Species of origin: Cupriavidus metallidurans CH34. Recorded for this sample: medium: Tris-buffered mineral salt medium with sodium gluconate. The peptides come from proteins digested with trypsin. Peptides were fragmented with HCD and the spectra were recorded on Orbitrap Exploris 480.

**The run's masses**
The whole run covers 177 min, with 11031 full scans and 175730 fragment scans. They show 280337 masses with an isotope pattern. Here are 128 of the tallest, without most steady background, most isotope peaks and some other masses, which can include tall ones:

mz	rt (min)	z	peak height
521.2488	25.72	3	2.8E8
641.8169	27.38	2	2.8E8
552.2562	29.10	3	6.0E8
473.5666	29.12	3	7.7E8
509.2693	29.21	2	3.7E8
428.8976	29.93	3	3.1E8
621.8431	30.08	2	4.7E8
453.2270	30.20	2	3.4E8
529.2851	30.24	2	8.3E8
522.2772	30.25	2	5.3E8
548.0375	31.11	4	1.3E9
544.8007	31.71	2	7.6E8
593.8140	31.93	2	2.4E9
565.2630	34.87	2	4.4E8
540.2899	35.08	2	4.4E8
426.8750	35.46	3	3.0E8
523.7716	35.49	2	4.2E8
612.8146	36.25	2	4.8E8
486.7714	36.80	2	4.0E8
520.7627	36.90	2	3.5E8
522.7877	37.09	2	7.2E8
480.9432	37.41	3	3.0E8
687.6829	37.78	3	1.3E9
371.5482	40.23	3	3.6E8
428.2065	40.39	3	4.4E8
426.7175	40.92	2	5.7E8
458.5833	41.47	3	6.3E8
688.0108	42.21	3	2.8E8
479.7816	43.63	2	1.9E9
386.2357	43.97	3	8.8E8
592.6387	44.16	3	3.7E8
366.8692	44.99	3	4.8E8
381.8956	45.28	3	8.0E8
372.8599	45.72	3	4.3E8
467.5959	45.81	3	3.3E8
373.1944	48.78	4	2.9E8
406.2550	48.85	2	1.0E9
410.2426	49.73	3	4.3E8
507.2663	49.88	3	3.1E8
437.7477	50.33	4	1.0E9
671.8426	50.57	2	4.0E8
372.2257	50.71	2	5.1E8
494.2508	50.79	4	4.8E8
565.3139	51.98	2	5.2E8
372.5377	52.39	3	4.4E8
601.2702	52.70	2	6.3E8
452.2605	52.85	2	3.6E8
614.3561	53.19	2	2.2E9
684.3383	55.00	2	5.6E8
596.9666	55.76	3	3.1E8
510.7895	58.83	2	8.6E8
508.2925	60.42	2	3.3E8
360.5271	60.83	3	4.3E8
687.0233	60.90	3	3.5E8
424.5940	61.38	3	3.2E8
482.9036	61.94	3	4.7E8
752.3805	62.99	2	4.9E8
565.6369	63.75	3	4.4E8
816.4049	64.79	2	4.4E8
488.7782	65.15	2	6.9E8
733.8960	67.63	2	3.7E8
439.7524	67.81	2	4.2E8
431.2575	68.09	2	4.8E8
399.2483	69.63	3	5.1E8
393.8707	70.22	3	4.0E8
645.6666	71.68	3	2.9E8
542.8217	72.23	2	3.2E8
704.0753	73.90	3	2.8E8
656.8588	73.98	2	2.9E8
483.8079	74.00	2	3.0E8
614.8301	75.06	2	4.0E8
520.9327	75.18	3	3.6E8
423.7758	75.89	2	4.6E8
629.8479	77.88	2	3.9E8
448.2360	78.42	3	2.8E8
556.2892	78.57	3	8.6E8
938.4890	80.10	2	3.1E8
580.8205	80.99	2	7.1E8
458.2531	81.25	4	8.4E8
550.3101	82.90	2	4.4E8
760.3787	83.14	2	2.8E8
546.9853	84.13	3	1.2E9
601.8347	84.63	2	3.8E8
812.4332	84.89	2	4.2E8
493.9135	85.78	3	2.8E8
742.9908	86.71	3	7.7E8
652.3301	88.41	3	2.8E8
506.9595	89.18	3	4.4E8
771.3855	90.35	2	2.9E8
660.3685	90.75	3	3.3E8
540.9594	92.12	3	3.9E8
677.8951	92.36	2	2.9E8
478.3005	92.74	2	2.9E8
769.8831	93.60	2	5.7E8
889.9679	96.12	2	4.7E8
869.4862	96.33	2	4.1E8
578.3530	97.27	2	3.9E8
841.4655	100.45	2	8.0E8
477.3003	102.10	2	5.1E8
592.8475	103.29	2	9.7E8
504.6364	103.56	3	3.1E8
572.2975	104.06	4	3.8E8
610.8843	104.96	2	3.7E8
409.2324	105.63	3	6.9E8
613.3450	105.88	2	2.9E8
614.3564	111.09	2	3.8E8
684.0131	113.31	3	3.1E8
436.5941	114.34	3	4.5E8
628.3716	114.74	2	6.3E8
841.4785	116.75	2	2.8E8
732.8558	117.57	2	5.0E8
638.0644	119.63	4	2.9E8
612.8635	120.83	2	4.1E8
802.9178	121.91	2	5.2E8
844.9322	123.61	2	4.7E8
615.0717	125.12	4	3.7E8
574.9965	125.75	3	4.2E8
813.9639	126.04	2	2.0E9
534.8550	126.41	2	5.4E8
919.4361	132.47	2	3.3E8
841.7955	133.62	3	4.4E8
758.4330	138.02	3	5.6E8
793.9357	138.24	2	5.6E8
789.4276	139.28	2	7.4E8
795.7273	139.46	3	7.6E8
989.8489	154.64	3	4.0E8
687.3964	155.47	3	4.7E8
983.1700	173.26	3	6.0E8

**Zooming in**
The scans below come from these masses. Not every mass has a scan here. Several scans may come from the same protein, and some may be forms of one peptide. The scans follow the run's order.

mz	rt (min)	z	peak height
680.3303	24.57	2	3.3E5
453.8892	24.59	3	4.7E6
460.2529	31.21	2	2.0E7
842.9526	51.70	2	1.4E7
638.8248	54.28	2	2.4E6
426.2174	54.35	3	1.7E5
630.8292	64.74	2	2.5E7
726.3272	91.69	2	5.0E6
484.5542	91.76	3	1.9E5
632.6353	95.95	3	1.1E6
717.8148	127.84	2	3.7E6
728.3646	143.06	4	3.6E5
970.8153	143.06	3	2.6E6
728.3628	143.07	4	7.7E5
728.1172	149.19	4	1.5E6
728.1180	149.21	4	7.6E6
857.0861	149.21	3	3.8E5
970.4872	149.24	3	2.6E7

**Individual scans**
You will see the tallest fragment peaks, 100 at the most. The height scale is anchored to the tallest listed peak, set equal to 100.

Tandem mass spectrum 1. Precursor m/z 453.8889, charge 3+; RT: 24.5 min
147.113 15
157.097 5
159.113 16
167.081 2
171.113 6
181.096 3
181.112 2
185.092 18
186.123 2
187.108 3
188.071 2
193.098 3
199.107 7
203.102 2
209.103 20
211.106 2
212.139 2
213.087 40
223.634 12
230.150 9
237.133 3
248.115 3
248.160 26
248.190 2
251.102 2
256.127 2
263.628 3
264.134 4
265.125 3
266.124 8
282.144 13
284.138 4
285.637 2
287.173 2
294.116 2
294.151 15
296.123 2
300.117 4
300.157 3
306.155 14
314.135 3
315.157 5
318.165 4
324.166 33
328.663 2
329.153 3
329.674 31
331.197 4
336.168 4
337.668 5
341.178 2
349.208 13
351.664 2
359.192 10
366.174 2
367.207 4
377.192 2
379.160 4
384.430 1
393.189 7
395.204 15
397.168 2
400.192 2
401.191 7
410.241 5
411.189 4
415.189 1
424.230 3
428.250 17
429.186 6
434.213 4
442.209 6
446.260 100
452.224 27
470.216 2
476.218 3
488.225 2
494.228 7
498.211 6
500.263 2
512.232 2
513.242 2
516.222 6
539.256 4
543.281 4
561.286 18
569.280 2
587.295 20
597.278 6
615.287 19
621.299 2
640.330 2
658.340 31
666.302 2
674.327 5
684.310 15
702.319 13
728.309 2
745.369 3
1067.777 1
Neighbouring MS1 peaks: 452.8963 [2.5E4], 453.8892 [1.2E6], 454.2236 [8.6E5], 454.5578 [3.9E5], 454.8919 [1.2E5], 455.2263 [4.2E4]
What it could be: {"SVHAGYSPDPTTK": 0.99}
From: O-acetylhomoserine/O-acetylserine sulfhydrylase (metY, Q1LEF8)
Peaks accounted for:
y1	147.113
SP-CO internal	157.097
a2	159.113
SP-H2O internal	167.081
PT-CO internal	171.113
PT-H2O internal	181.096
SP internal	185.092
b2	187.108
PT internal	199.107
TT internal	203.102
HA internal	209.103
PD internal	213.087
y4++	223.634
y2-H2O	230.150
VH internal	237.133
y2	248.160
YS internal	251.102
HAG internal	266.124
PTT-H2O internal	282.144
DPT-H2O internal	296.123
SPD internal	300.117
PTT internal	300.157
b3-H2O	306.155
DPT internal	314.135
b3	324.166
y6++	329.674
y3-H2O	331.197
y3	349.208
b7++	351.664
a4	367.207
b4-H2O	377.192
AGYS internal	379.160
b4	395.204
SPDP internal	397.168
b8++	400.192
PDPT internal	411.189
a5	424.230
y4-H2O	428.250
HAGY internal	429.186
b5-H2O	434.213
y4	446.260
b5	452.224
PDPTT internal	512.232
y5-H2O	543.281
y5	561.286
a6	587.295
b6-H2O	597.278
b6	615.287
y6-H2O	640.330
y6	658.340
a7	674.327
b7-H2O	684.310
b7	702.319
y7	745.369

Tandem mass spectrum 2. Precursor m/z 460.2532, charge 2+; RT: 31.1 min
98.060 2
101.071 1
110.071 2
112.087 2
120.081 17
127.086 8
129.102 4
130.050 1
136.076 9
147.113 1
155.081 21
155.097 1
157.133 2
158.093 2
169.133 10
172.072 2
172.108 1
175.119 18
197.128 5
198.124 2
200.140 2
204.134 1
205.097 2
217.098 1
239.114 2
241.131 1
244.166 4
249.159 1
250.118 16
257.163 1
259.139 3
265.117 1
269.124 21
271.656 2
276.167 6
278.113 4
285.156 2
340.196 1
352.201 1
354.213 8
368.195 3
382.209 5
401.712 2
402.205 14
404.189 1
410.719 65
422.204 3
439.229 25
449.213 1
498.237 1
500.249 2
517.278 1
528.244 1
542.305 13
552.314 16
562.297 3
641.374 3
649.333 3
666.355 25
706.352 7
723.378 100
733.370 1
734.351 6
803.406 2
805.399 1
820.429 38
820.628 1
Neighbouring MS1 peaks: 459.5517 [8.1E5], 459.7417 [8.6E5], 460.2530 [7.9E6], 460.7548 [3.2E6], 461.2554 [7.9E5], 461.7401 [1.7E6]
What it could be: {"VPGNIYTR": 0.99}
From: O-acetylhomoserine/O-acetylserine sulfhydrylase (metY, Q1LEF8)
Peaks accounted for:
immonium R-NH3	112.087
PG-CO internal	127.086
immonium Y	136.076
PG internal	155.081
y1-NH3	158.093
a2	169.133
GN internal	172.072
y1	175.119
b2	197.128
y2-NH3	259.139
YT internal	265.117
PGN internal	269.124
y2	276.167
GNI internal	285.156
a4	340.196
b4	368.195
PGNI internal	382.209
y7-H2O++	401.712
y7-NH3++	402.205
y7++	410.719
y3-NH3	422.204
y3	439.229
y4	552.314
y5-NH3	649.333
y5	666.355
y6-NH3	706.352
y6	723.378
y7-NH3	803.406
y7	820.429

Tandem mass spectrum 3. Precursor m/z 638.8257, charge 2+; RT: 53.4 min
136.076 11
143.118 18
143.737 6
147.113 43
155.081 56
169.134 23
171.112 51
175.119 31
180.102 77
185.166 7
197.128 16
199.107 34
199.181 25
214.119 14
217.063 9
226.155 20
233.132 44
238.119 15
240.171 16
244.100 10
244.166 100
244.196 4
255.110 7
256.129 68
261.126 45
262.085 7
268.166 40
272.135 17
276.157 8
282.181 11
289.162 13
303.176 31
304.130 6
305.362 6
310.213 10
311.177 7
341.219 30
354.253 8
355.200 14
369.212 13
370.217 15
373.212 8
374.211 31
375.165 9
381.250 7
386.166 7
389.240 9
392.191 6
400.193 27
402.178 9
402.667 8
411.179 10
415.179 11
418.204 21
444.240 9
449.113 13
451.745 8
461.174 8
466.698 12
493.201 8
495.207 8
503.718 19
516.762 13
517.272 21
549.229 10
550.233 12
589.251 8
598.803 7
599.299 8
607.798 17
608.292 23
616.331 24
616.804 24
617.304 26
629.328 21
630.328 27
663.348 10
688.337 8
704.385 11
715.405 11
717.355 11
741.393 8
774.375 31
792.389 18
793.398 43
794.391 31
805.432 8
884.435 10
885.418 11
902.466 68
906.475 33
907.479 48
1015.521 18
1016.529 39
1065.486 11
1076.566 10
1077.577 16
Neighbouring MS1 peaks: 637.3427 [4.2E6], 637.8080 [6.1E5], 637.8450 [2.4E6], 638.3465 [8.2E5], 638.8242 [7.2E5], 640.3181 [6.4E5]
What it could be: {"IM[Oxidation]NPTTDVLEK": 0.99}
From: O-acetylhomoserine/O-acetylserine sulfhydrylase (metY, Q1LEF8)
Peaks accounted for:
y1	147.113
b2-CH4SO	197.128
a2	233.132
b2	261.126
y2	276.157
b3	375.165
y3	389.240
y8++	451.745
y6	704.385
y7	805.432
y9	1016.529
Likely co-fragmented peptide: TPGIIYGGAAEPK, 2+, precursor 637.34. Ions: b2 199.107, y2 244.166, b3 256.129, b4 369.212, y7 629.328, y8 792.389

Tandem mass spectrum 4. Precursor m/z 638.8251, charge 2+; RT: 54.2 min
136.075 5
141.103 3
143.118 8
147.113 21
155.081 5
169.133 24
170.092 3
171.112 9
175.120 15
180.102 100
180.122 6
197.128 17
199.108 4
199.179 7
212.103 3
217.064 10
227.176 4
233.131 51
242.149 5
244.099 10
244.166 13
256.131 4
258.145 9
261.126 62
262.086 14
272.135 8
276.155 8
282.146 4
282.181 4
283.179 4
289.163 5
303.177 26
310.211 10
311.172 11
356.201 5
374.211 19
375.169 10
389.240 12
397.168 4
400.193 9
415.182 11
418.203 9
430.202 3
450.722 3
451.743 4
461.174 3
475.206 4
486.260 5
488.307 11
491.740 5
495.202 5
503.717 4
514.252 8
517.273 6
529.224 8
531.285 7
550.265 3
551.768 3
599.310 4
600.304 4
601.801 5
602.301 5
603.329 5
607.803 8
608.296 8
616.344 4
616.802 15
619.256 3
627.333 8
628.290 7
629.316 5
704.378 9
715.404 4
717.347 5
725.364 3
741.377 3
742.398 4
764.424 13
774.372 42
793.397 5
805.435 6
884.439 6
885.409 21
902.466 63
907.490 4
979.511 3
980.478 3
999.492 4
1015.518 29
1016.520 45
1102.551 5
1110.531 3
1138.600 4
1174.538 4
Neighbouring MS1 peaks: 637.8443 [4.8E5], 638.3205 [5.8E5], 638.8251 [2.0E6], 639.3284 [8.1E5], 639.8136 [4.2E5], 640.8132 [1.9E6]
The same precursor as scan 3. Recurring here: that scan's b3, y1, y2, y3, y6, y7, y8++ and y9.
What it could be: {"IM[Oxidation]NPTTDVLEK": 0.99}
From: O-acetylhomoserine/O-acetylserine sulfhydrylase (metY, Q1LEF8)
Peaks accounted for:
y1	147.113
b2-CH4SO	197.128
a2	233.131
y2-H2O	258.145
b2	261.126
y2	276.155
b3-CH4SO	311.172
b3	375.169
y3	389.240
PTTD internal	415.182
y8++	451.743
y4	488.307
PTTDV internal	514.252
y5	603.329
PTTDVL internal	627.333
y6	704.378
y7	805.435
y8	902.466
y9-NH3	999.492
y9	1016.520

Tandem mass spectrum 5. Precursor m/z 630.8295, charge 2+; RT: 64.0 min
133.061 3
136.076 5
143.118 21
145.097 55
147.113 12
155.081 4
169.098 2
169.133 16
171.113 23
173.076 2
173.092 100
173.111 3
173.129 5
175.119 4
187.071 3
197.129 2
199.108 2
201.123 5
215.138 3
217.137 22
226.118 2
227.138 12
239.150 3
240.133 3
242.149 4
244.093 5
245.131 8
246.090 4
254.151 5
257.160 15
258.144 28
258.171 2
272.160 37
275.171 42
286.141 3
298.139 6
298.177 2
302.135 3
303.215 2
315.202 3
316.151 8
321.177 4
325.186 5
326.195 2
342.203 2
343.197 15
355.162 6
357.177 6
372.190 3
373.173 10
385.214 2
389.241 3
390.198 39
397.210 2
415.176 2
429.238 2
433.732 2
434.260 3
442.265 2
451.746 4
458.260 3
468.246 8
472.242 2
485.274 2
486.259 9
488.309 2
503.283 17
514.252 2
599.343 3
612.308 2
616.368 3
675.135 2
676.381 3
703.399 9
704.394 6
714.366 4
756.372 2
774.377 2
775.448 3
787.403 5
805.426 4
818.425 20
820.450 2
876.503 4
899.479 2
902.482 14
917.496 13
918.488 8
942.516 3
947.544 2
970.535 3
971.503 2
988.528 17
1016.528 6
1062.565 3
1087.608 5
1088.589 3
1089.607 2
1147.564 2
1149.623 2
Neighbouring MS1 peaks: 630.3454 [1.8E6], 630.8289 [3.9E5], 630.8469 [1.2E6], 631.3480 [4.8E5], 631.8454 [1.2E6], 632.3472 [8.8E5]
Compared with scan 4, the neutral mass is about 15.99 Da lighter. Shared peaks include that scan's y1, y3, y4, y6, y7, y8, y8++ and y9. Shifted by that mass: scan 4's b2 to 245.131.
What it could be: {"IMNPTTDVLEK": 0.90}
From: O-acetylhomoserine/O-acetylserine sulfhydrylase (metY, Q1LEF8)
Peaks accounted for:
y1	147.113
a2	217.137
b2	245.131
y2-H2O	258.144
y3	389.241
y8++	451.746
y4	488.309
y6	704.394
y7	805.426
y8	902.482
y9	1016.528
y10	1147.564

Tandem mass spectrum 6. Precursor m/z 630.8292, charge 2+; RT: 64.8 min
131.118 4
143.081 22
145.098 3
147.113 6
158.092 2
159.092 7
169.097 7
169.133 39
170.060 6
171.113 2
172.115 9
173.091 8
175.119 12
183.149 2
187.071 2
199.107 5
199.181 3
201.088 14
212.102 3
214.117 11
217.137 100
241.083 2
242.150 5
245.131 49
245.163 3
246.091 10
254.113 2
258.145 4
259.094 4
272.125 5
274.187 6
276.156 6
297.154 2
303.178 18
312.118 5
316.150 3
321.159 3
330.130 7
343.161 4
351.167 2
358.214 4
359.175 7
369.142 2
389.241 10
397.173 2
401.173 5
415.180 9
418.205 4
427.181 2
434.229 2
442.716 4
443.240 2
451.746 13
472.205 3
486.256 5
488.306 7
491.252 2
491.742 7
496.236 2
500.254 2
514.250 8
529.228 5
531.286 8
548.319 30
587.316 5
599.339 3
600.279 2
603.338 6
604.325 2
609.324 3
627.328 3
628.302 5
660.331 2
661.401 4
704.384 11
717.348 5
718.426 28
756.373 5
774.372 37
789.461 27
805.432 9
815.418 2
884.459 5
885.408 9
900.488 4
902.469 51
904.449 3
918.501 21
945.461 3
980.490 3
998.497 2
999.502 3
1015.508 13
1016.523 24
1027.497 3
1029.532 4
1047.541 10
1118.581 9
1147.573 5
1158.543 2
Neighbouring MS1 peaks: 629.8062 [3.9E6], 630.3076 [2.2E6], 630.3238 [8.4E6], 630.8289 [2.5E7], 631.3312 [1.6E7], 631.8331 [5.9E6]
Same precursor as scan 5. The peaks in common include that scan's y1, y3, y4, y6, y7, y8++, y9 and y10.
What it could be: {"IMNPTTDVLEK": 0.99}
From: O-acetylhomoserine/O-acetylserine sulfhydrylase (metY, Q1LEF8)
Peaks accounted for:
y1	147.113
a2	217.137
b2	245.131
y2-H2O	258.145
y2	276.156
TDV internal	316.150
b3	359.175
y3	389.241
PTTD internal	415.180
y8++	451.746
y4	488.306
y9-NH3++	500.254
PTTDV internal	514.250
y5	603.338
y6	704.384
y7	805.432
y9-NH3	999.502
y9	1016.523
y10	1147.573

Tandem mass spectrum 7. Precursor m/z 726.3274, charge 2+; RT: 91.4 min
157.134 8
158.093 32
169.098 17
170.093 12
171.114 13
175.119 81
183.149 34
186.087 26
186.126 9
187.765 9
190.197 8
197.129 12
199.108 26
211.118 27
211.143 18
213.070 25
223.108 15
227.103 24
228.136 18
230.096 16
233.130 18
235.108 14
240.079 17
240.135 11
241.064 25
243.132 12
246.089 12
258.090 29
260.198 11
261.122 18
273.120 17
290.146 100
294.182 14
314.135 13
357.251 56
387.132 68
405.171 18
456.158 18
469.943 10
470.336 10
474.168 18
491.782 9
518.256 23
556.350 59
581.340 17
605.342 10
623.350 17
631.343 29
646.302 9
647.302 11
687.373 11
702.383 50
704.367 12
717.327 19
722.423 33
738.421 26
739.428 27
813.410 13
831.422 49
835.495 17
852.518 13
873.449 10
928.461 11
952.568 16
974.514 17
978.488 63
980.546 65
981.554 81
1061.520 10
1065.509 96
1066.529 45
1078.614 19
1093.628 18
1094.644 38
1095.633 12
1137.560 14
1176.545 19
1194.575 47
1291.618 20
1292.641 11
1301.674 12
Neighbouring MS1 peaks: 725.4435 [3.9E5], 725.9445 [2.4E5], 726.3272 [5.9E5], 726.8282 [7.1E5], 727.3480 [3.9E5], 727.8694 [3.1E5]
What it could be: {"C[Carbamidomethyl]PESFEALIDDR": 0.99}
From: O-acetylhomoserine/O-acetylserine sulfhydrylase (metY, Q1LEF8)
Peaks accounted for:
y1-NH3	158.093
y1	175.119
PE-CO internal	199.108
PE internal	227.103
a2	230.096
SF internal	235.108
b2-H2O	240.079
b2	258.090
y2-NH3	273.120
y2	290.146
PES internal	314.135
b3	387.132
y3	405.171
b4-H2O	456.158
b4	474.168
y4	518.256
y5	631.343
y11++	646.302
y6	702.383
precursor-H2O++	717.327
y7-H2O	813.410
y7	831.422
y8	978.488
y9	1065.509
y10-H2O	1176.545
y10	1194.575
y11	1291.618

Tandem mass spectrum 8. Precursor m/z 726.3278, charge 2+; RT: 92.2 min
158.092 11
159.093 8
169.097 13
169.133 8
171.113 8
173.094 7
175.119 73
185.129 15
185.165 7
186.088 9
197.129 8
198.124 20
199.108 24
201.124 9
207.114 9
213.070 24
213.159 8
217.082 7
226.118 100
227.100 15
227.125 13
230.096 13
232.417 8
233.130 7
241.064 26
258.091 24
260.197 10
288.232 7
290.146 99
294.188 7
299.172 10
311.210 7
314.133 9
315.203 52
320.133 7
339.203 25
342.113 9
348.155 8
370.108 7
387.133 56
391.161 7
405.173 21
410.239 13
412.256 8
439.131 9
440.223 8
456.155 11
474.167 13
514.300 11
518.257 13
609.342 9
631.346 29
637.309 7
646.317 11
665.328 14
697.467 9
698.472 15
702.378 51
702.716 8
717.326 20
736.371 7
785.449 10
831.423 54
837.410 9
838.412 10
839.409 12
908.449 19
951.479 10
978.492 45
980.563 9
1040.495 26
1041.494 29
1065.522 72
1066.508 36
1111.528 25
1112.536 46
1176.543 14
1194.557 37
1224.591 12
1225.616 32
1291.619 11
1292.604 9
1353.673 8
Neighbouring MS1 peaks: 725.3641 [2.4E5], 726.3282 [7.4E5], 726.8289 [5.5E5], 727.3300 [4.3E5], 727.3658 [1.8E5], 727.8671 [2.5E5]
The same precursor as scan 7. The peaks in common include scan 7's y5, y6, y7, y8, y9, y10, y11 and y11++.
What it could be: {"C[Carbamidomethyl]PESFEALIDDR": 0.99}
From: O-acetylhomoserine/O-acetylserine sulfhydrylase (metY, Q1LEF8)
Peaks accounted for:
y1-NH3	158.092
y1	175.119
AL internal	185.129
ES internal	217.082
a2	230.096
b2	258.091
y2	290.146
PES internal	314.133
FEA internal	348.155
b3	387.133
y3	405.173
b4-H2O	456.155
b4	474.167
y4	518.257
y5	631.346
y11-H2O++	637.309
y11++	646.317
y6	702.378
precursor-H2O++	717.326
y7	831.423
y8	978.492
y9	1065.522
y10	1194.557
y11	1291.619

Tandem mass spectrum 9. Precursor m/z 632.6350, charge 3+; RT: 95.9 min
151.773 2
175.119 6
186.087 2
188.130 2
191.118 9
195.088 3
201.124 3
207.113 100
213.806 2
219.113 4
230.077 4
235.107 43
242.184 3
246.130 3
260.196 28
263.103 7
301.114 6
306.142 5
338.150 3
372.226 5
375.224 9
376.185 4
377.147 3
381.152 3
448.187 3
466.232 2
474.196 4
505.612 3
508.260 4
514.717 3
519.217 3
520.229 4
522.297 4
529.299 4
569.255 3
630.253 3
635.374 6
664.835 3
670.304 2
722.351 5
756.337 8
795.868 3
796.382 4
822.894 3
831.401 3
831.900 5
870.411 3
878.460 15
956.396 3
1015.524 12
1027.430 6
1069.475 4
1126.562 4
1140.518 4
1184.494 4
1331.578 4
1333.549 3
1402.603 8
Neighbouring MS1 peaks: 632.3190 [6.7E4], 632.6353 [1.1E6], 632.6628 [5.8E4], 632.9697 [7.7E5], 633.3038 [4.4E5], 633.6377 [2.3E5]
What it could be: {"AYAFDNAQHGADLFDLK": 0.99}
From: O-acetylhomoserine/O-acetylserine sulfhydrylase (metY, Q1LEF8)
Peaks accounted for:
NA internal	186.087
AF-CO internal	191.118
HG internal	195.088
a2	207.113
AF internal	219.113
DN internal	230.077
b2	235.107
y2-H2O	242.184
y2	260.196
FD internal	263.103
DNA internal	301.114
b3	306.142
y3	375.224
DLF internal	376.185
FDN internal	377.147
HGAD internal	381.152
y9++	508.260
y4	522.297
y5	635.374
y12++	664.835
y13++	722.351
y14++	795.868
y15-NH3++	822.894
y15++	831.401
y15++ iso1	831.900
y8	878.460
y9	1015.524
y10-NH3	1126.562

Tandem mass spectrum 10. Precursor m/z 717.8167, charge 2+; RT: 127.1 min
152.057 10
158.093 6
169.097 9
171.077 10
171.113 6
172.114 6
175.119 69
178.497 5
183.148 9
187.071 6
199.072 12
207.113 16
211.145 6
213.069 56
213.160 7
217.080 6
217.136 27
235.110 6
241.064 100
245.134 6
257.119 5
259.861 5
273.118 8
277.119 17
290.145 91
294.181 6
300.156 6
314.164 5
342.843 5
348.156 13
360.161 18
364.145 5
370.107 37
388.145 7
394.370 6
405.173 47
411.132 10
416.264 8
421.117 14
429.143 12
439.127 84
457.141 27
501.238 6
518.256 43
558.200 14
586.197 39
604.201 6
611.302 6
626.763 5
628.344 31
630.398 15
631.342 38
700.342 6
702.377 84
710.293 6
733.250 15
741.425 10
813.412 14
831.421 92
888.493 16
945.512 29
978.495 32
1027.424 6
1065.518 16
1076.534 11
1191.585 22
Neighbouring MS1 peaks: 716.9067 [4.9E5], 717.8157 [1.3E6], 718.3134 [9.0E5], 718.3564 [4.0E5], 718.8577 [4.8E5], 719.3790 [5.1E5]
Relative to scan 7, this peptide measures about 17.02 Da lighter. Recurring here: scan 7's y2, y3, y4, y5, y6, y7, y8 and y9. Shifted by that mass: scan 7's b2 to 241.064, b3 to 370.107, b4 to 457.141.
What it could be: {"C[Pyro-carbamidomethyl]PESFEALIDDR": 0.75}
From: O-acetylhomoserine/O-acetylserine sulfhydrylase (metY, Q1LEF8), if the peptide is right
Peaks accounted for:
y1-NH3	158.093
y1	175.119
ES-H2O internal	199.072
SF-CO internal	207.113
a2	213.069
ES internal	217.080
SF internal	235.110
b2	241.064
y2-NH3	273.118
FE internal	277.119
y2	290.145
FEA internal	348.156
b3	370.107
y3-NH3	388.145
y3	405.173
a4	429.143
b4-H2O	439.127
b4	457.141
y4	518.256
b5-H2O	586.197
b5	604.201
y5	631.342
y6	702.377
b6	733.250
y7-H2O	813.412
y7	831.421
y8	978.495
y9	1065.518

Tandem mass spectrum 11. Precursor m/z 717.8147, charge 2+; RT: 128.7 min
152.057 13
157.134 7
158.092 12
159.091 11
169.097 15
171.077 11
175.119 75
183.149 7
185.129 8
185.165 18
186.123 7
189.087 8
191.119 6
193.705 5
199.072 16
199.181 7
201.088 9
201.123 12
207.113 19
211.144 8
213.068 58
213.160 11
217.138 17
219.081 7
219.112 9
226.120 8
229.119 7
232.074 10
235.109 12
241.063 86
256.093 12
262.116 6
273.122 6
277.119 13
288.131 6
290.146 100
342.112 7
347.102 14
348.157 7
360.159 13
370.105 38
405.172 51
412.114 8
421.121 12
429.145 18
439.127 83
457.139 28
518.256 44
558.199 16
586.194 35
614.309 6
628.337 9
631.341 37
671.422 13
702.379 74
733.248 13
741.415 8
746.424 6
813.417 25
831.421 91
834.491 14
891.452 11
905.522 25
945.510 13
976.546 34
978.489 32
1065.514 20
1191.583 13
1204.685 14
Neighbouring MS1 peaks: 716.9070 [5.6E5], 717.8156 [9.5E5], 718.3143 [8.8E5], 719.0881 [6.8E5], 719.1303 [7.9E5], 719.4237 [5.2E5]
Compared with scan 7, the neutral mass is about 17.03 Da lighter. Shared peaks include that scan's y2, y3, y4, y5, y6, y7, y8 and y9. Moved by the same mass: scan 7's b2 to 241.063, b3 to 370.105, b4 to 457.139.
What it could be: {"C[Pyro-carbamidomethyl]PESFEALIDDR": 0.75}
From: O-acetylhomoserine/O-acetylserine sulfhydrylase (metY, Q1LEF8), if the peptide is right
Peaks accounted for:
AL-CO internal	157.134
y1-NH3	158.092
y1	175.119
AL internal	185.129
EA internal	201.088
ID-CO internal	201.123
SF-CO internal	207.113
a2	213.068
ID internal	229.119
SF internal	235.109
b2	241.063
y2-NH3	273.122
FE internal	277.119
y2	290.146
a3	342.112
FEA internal	348.157
b3	370.105
y3	405.172
a4	429.145
b4-H2O	439.127
b4	457.139
y4	518.256
b5-H2O	586.194
y5-NH3	614.309
y5	631.341
y6	702.379
b6	733.248
y7-H2O	813.417
y7	831.421
y8	978.489
y9	1065.514

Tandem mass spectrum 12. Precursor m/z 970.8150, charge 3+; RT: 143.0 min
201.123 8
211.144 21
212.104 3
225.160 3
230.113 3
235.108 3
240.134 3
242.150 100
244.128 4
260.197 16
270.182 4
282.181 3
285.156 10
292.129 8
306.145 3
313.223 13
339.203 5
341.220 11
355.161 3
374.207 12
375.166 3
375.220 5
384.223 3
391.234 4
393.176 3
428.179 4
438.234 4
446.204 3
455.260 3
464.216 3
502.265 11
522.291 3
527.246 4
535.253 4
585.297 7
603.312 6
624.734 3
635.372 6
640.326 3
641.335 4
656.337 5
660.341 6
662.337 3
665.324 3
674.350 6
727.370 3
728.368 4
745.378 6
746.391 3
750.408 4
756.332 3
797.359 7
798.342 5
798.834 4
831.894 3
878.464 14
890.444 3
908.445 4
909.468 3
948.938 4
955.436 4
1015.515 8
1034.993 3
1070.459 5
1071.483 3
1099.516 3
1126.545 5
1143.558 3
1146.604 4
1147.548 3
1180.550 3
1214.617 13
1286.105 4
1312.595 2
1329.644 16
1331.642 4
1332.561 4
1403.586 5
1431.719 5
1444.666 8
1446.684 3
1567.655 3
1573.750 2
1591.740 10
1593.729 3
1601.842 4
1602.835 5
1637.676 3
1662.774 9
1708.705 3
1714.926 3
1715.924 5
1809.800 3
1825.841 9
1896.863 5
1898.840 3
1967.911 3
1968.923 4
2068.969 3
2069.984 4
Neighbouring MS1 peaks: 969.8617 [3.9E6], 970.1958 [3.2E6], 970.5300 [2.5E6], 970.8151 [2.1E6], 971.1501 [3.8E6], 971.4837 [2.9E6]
Relative to scan 9, the neutral mass is about 1014.54 Da heavier. Shared peaks include scan 9's y2, y3, y4, y5, y8 and y9.
What it could be: {"AVAVPIYQTAAYAFDN[Deamidated]AQHGADLFDLK": 0.98}
From: O-acetylhomoserine/O-acetylserine sulfhydrylase (metY, Q1LEF8)
Peaks accounted for:
PI internal	211.144
QT-H2O internal	212.104
QT internal	230.113
AY internal	235.108
b3	242.150
TAA internal	244.128
y2	260.197
VAV internal	270.182
YQ internal	292.129
AAY internal	306.145
a4	313.223
b4	341.220
PIY internal	374.207
YQT-H2O internal	375.166
y3	375.220
YQT internal	393.176
YQTA internal	464.216
PIYQ internal	502.265
y4	522.291
PIYQT internal	603.312
y5	635.372
y12++	665.324
PIYQTA internal	674.350
y6	750.408
y15++	831.894
y8	878.464
y17++	948.938
y9	1015.515
y19++	1034.993
y10-NH3	1126.545
y10	1143.558
y21++	1180.550
y11	1214.617
y12-NH3	1312.595
y12	1329.644
y13	1444.666
y14-H2O	1573.750
y14	1591.740
y15	1662.774
y16	1825.841
y17	1896.863
y18	1967.911
y18 iso1	1968.923
y19	2068.969
y19 iso1	2069.984

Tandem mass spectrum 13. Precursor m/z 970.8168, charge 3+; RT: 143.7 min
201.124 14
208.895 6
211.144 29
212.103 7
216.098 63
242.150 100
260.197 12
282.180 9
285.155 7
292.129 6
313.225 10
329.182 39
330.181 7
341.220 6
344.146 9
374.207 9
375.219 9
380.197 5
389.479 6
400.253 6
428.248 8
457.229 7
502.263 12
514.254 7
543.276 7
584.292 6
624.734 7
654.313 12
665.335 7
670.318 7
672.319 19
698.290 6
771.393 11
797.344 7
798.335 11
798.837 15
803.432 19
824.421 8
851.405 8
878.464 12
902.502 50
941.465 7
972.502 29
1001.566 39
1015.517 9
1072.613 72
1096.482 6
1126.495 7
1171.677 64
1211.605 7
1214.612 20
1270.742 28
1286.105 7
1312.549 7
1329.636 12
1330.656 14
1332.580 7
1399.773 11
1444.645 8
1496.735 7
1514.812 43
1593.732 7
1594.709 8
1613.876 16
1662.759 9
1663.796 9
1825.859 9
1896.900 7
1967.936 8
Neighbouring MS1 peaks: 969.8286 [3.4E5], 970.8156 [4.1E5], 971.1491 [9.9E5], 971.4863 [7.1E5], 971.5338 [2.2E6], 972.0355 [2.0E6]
The same precursor as scan 12. Shared peaks include that scan's y11, y12, y12++, y13, y15, y16, y17 and y18.
What it could be: {"AVAVPIYQTAAYAFDN[Deamidated]AQHGADLFDLK": 0.98}
From: O-acetylhomoserine/O-acetylserine sulfhydrylase (metY, Q1LEF8)
Peaks accounted for:
b3	242.150
y2	260.197
a4	313.225
b4	341.220
PIY internal	374.207
y3	375.219
PIYQ internal	502.263
y12++	665.335
y7-H2O	803.432
y8	878.464
y9	1015.517
y11	1214.612
y12	1329.636
y13	1444.645
y15	1662.759
y16	1825.859
y17	1896.900
y18	1967.936

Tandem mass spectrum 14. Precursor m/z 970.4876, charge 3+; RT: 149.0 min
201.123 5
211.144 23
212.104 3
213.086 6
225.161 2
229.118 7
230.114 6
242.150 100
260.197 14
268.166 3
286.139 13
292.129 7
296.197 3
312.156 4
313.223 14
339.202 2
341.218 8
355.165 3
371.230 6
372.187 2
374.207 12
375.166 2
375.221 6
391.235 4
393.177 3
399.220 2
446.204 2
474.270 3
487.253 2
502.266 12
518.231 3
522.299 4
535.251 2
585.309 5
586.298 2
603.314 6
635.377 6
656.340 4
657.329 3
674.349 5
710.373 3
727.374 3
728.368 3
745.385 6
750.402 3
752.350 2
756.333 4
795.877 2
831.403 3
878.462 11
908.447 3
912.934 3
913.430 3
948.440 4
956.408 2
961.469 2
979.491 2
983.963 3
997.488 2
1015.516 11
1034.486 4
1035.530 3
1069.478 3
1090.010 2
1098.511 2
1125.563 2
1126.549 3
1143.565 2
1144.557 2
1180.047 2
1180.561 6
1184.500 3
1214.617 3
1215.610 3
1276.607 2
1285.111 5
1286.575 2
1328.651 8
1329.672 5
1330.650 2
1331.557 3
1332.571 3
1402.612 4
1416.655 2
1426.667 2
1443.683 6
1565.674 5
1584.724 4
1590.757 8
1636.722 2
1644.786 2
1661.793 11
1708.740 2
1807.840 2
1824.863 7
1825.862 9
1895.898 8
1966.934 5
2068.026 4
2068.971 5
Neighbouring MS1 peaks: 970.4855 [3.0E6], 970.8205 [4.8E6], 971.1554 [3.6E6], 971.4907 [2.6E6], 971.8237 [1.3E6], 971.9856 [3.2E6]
Compared with scan 12, this peptide measures about 0.98 Da lighter. The peaks in common include scan 12's y3, y4, y5, y6, y8, y9, y10 and y11. Moved by the same mass, divided by the ion's charge: that scan's y12 to 1328.651, y13 to 1443.683, y14 to 1590.757, y15 to 1661.793, y15++ to 831.403.
What it could be: {"AVAVPIYQTAAYAFDNAQHGADLFDLK": 0.99}
From: O-acetylhomoserine/O-acetylserine sulfhydrylase (metY, Q1LEF8)
Peaks accounted for:
DL-CO internal	201.123
PI internal	211.144
QT-H2O internal	212.104
DL internal	229.118
QT internal	230.114
b3	242.150
y2	260.197
AVP internal	268.166
YQ internal	292.129
a4	313.223
b4	341.218
QTAA internal	372.187
PIY internal	374.207
YQT-H2O internal	375.166
y3	375.221
YQT internal	393.177
PIYQ internal	502.266
y4	522.299
PIYQT internal	603.314
y5	635.377
PIYQTA internal	674.349
y6	750.402
y14++	795.877
y15++	831.403
y8	878.462
y16++	912.934
y16++ iso1	913.430
y17++	948.440
y18++	983.963
y9	1015.516
y19++	1034.486
y20-NH3++	1090.010
y20++	1098.511
y10-H2O	1125.563
y10-NH3	1126.549
y10	1143.565
y21++	1180.047
y11	1214.617
y11 iso1	1215.610
y23-NH3++	1276.607
y23++	1285.111
y12	1328.651
y13-NH3	1426.667
y13	1443.683
y14	1590.757
y15-NH3	1644.786
y15	1661.793
y16-NH3	1807.840
y16	1824.863
y16 iso1	1825.862
y17	1895.898
y18	1966.934

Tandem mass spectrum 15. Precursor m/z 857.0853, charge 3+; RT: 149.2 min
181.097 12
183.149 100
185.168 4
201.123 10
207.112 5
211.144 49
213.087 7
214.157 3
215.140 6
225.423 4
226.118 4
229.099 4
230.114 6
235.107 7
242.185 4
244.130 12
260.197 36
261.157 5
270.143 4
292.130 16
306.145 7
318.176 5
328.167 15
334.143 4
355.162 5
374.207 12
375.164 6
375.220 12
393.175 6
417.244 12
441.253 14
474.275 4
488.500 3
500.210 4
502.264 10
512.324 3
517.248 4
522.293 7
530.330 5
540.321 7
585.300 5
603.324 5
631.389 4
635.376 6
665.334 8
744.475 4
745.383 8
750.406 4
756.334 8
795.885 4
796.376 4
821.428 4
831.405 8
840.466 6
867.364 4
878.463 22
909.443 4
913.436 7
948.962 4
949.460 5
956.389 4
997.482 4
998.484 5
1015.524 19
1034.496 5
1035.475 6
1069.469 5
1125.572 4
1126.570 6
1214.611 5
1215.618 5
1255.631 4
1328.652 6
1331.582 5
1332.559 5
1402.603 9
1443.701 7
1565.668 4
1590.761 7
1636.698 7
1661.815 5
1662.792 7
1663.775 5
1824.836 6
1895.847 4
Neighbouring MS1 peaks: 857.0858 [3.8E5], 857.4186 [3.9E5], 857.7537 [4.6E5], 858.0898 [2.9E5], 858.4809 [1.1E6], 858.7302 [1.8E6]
Relative to scan 14, the neutral mass is about 340.21 Da lighter. Recurring here: scan 14's y12, y13, y14, y14++, y15, y15++, y16 and y19++.
What it could be: {"PIYQTAAYAFDNAQHGADLFDLK": 0.99}
From: O-acetylhomoserine/O-acetylserine sulfhydrylase (metY, Q1LEF8)
Peaks accounted for:
a2	183.149
AY-CO internal	207.112
b2	211.144
TAA-H2O internal	226.118
QT internal	230.114
AY internal	235.107
y2-H2O	242.185
TAA internal	244.130
y2	260.197
YQ internal	292.130
AAY internal	306.145
AFD internal	334.143
b3	374.207
YQT-H2O internal	375.164
y3	375.220
YQT internal	393.175
a4	474.275
b4	502.264
y4	522.293
b5-H2O	585.300
b5	603.324
y5	635.376
b7	745.383
y6	750.406
y14++	795.885
y7	821.428
y15++	831.405
y8	878.463
y9-NH3	998.484
y9	1015.524
y19++	1034.496
y10-H2O	1125.572
b10	1126.570
y11	1214.611
y11 iso1	1215.618
y12	1328.652
y13	1443.701
y14	1590.761
y15	1661.815
y16	1824.836

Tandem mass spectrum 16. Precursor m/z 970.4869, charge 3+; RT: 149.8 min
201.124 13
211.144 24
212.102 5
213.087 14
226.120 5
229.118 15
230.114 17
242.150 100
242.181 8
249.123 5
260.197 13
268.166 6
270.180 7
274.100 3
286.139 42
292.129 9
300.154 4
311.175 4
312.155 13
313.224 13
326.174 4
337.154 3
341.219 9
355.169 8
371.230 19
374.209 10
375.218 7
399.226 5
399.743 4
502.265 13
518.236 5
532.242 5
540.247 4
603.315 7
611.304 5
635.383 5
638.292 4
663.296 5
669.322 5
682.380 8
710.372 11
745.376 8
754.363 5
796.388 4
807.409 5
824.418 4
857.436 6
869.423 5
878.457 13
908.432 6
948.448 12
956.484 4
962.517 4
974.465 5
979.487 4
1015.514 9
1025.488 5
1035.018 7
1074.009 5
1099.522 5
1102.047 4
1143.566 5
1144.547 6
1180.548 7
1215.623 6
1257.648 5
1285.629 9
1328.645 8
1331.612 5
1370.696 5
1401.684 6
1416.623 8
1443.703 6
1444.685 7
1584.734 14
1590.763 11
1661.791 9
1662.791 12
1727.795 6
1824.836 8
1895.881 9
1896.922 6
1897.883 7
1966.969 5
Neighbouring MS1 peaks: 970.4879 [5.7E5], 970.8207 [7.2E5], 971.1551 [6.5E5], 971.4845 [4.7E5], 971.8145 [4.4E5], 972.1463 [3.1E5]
The same precursor as scan 14. Recurring here: scan 14's y12, y13, y14, y15, y16, y17, y17++ and y18.
What it could be: {"AVAVPIYQTAAYAFDNAQHGADLFDLK": 0.99}
From: O-acetylhomoserine/O-acetylserine sulfhydrylase (metY, Q1LEF8)
Peaks accounted for:
b3	242.150
y2	260.197
AVP internal	268.166
VAV internal	270.180
ADL internal	300.154
a4	313.224
b4	341.219
PIY internal	374.209
y3	375.218
PIYQ internal	502.265
PIYQT internal	603.315
y5	635.383
y8	878.457
y17++	948.448
y9	1015.514
y19-H2O++	1025.488
y10	1143.566
y12	1328.645
y13	1443.703
y14	1590.763
y15	1661.791
y15 iso1	1662.791
y16	1824.836
y17	1895.881
y18	1966.969

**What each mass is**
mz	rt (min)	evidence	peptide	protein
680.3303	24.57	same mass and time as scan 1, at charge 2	SVHAGYSPDPTTK	metY
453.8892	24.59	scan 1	SVHAGYSPDPTTK	metY
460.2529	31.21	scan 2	VPGNIYTR	metY
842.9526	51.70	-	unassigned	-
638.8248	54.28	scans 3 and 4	IM[Oxidation]NPTTDVLEK	metY
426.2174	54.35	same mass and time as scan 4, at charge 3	IM[Oxidation]NPTTDVLEK	metY
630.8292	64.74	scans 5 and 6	IMNPTTDVLEK	metY
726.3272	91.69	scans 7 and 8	C[Carbamidomethyl]PESFEALIDDR	metY
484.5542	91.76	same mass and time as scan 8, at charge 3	C[Carbamidomethyl]PESFEALIDDR	metY
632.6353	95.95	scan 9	AYAFDNAQHGADLFDLK	metY
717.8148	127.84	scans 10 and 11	C[Pyro-carbamidomethyl]PESFEALIDDR (uncertain)	metY, if the peptide is right
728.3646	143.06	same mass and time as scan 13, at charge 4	AVAVPIYQTAAYAFDN[Deamidated]AQHGADLFDLK	metY
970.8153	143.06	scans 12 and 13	AVAVPIYQTAAYAFDN[Deamidated]AQHGADLFDLK	metY
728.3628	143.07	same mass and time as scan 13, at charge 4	AVAVPIYQTAAYAFDN[Deamidated]AQHGADLFDLK	metY
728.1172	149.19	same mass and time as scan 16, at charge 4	AVAVPIYQTAAYAFDNAQHGADLFDLK	metY
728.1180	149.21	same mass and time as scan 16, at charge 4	AVAVPIYQTAAYAFDNAQHGADLFDLK	metY
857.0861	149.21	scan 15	PIYQTAAYAFDNAQHGADLFDLK	metY
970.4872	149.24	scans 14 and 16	AVAVPIYQTAAYAFDNAQHGADLFDLK	metY

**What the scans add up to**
- Scans 1, 2, 3, 4, 5, 6, 7, 8, 9, 12, 13, 14, 15 and 16: 7 peptides of O-acetylhomoserine/O-acetylserine sulfhydrylase (metY, Q1LEF8). These scans cover residues 11-69 and 136-147 of its 431 residues. Scans 10 and 11 may belong here too.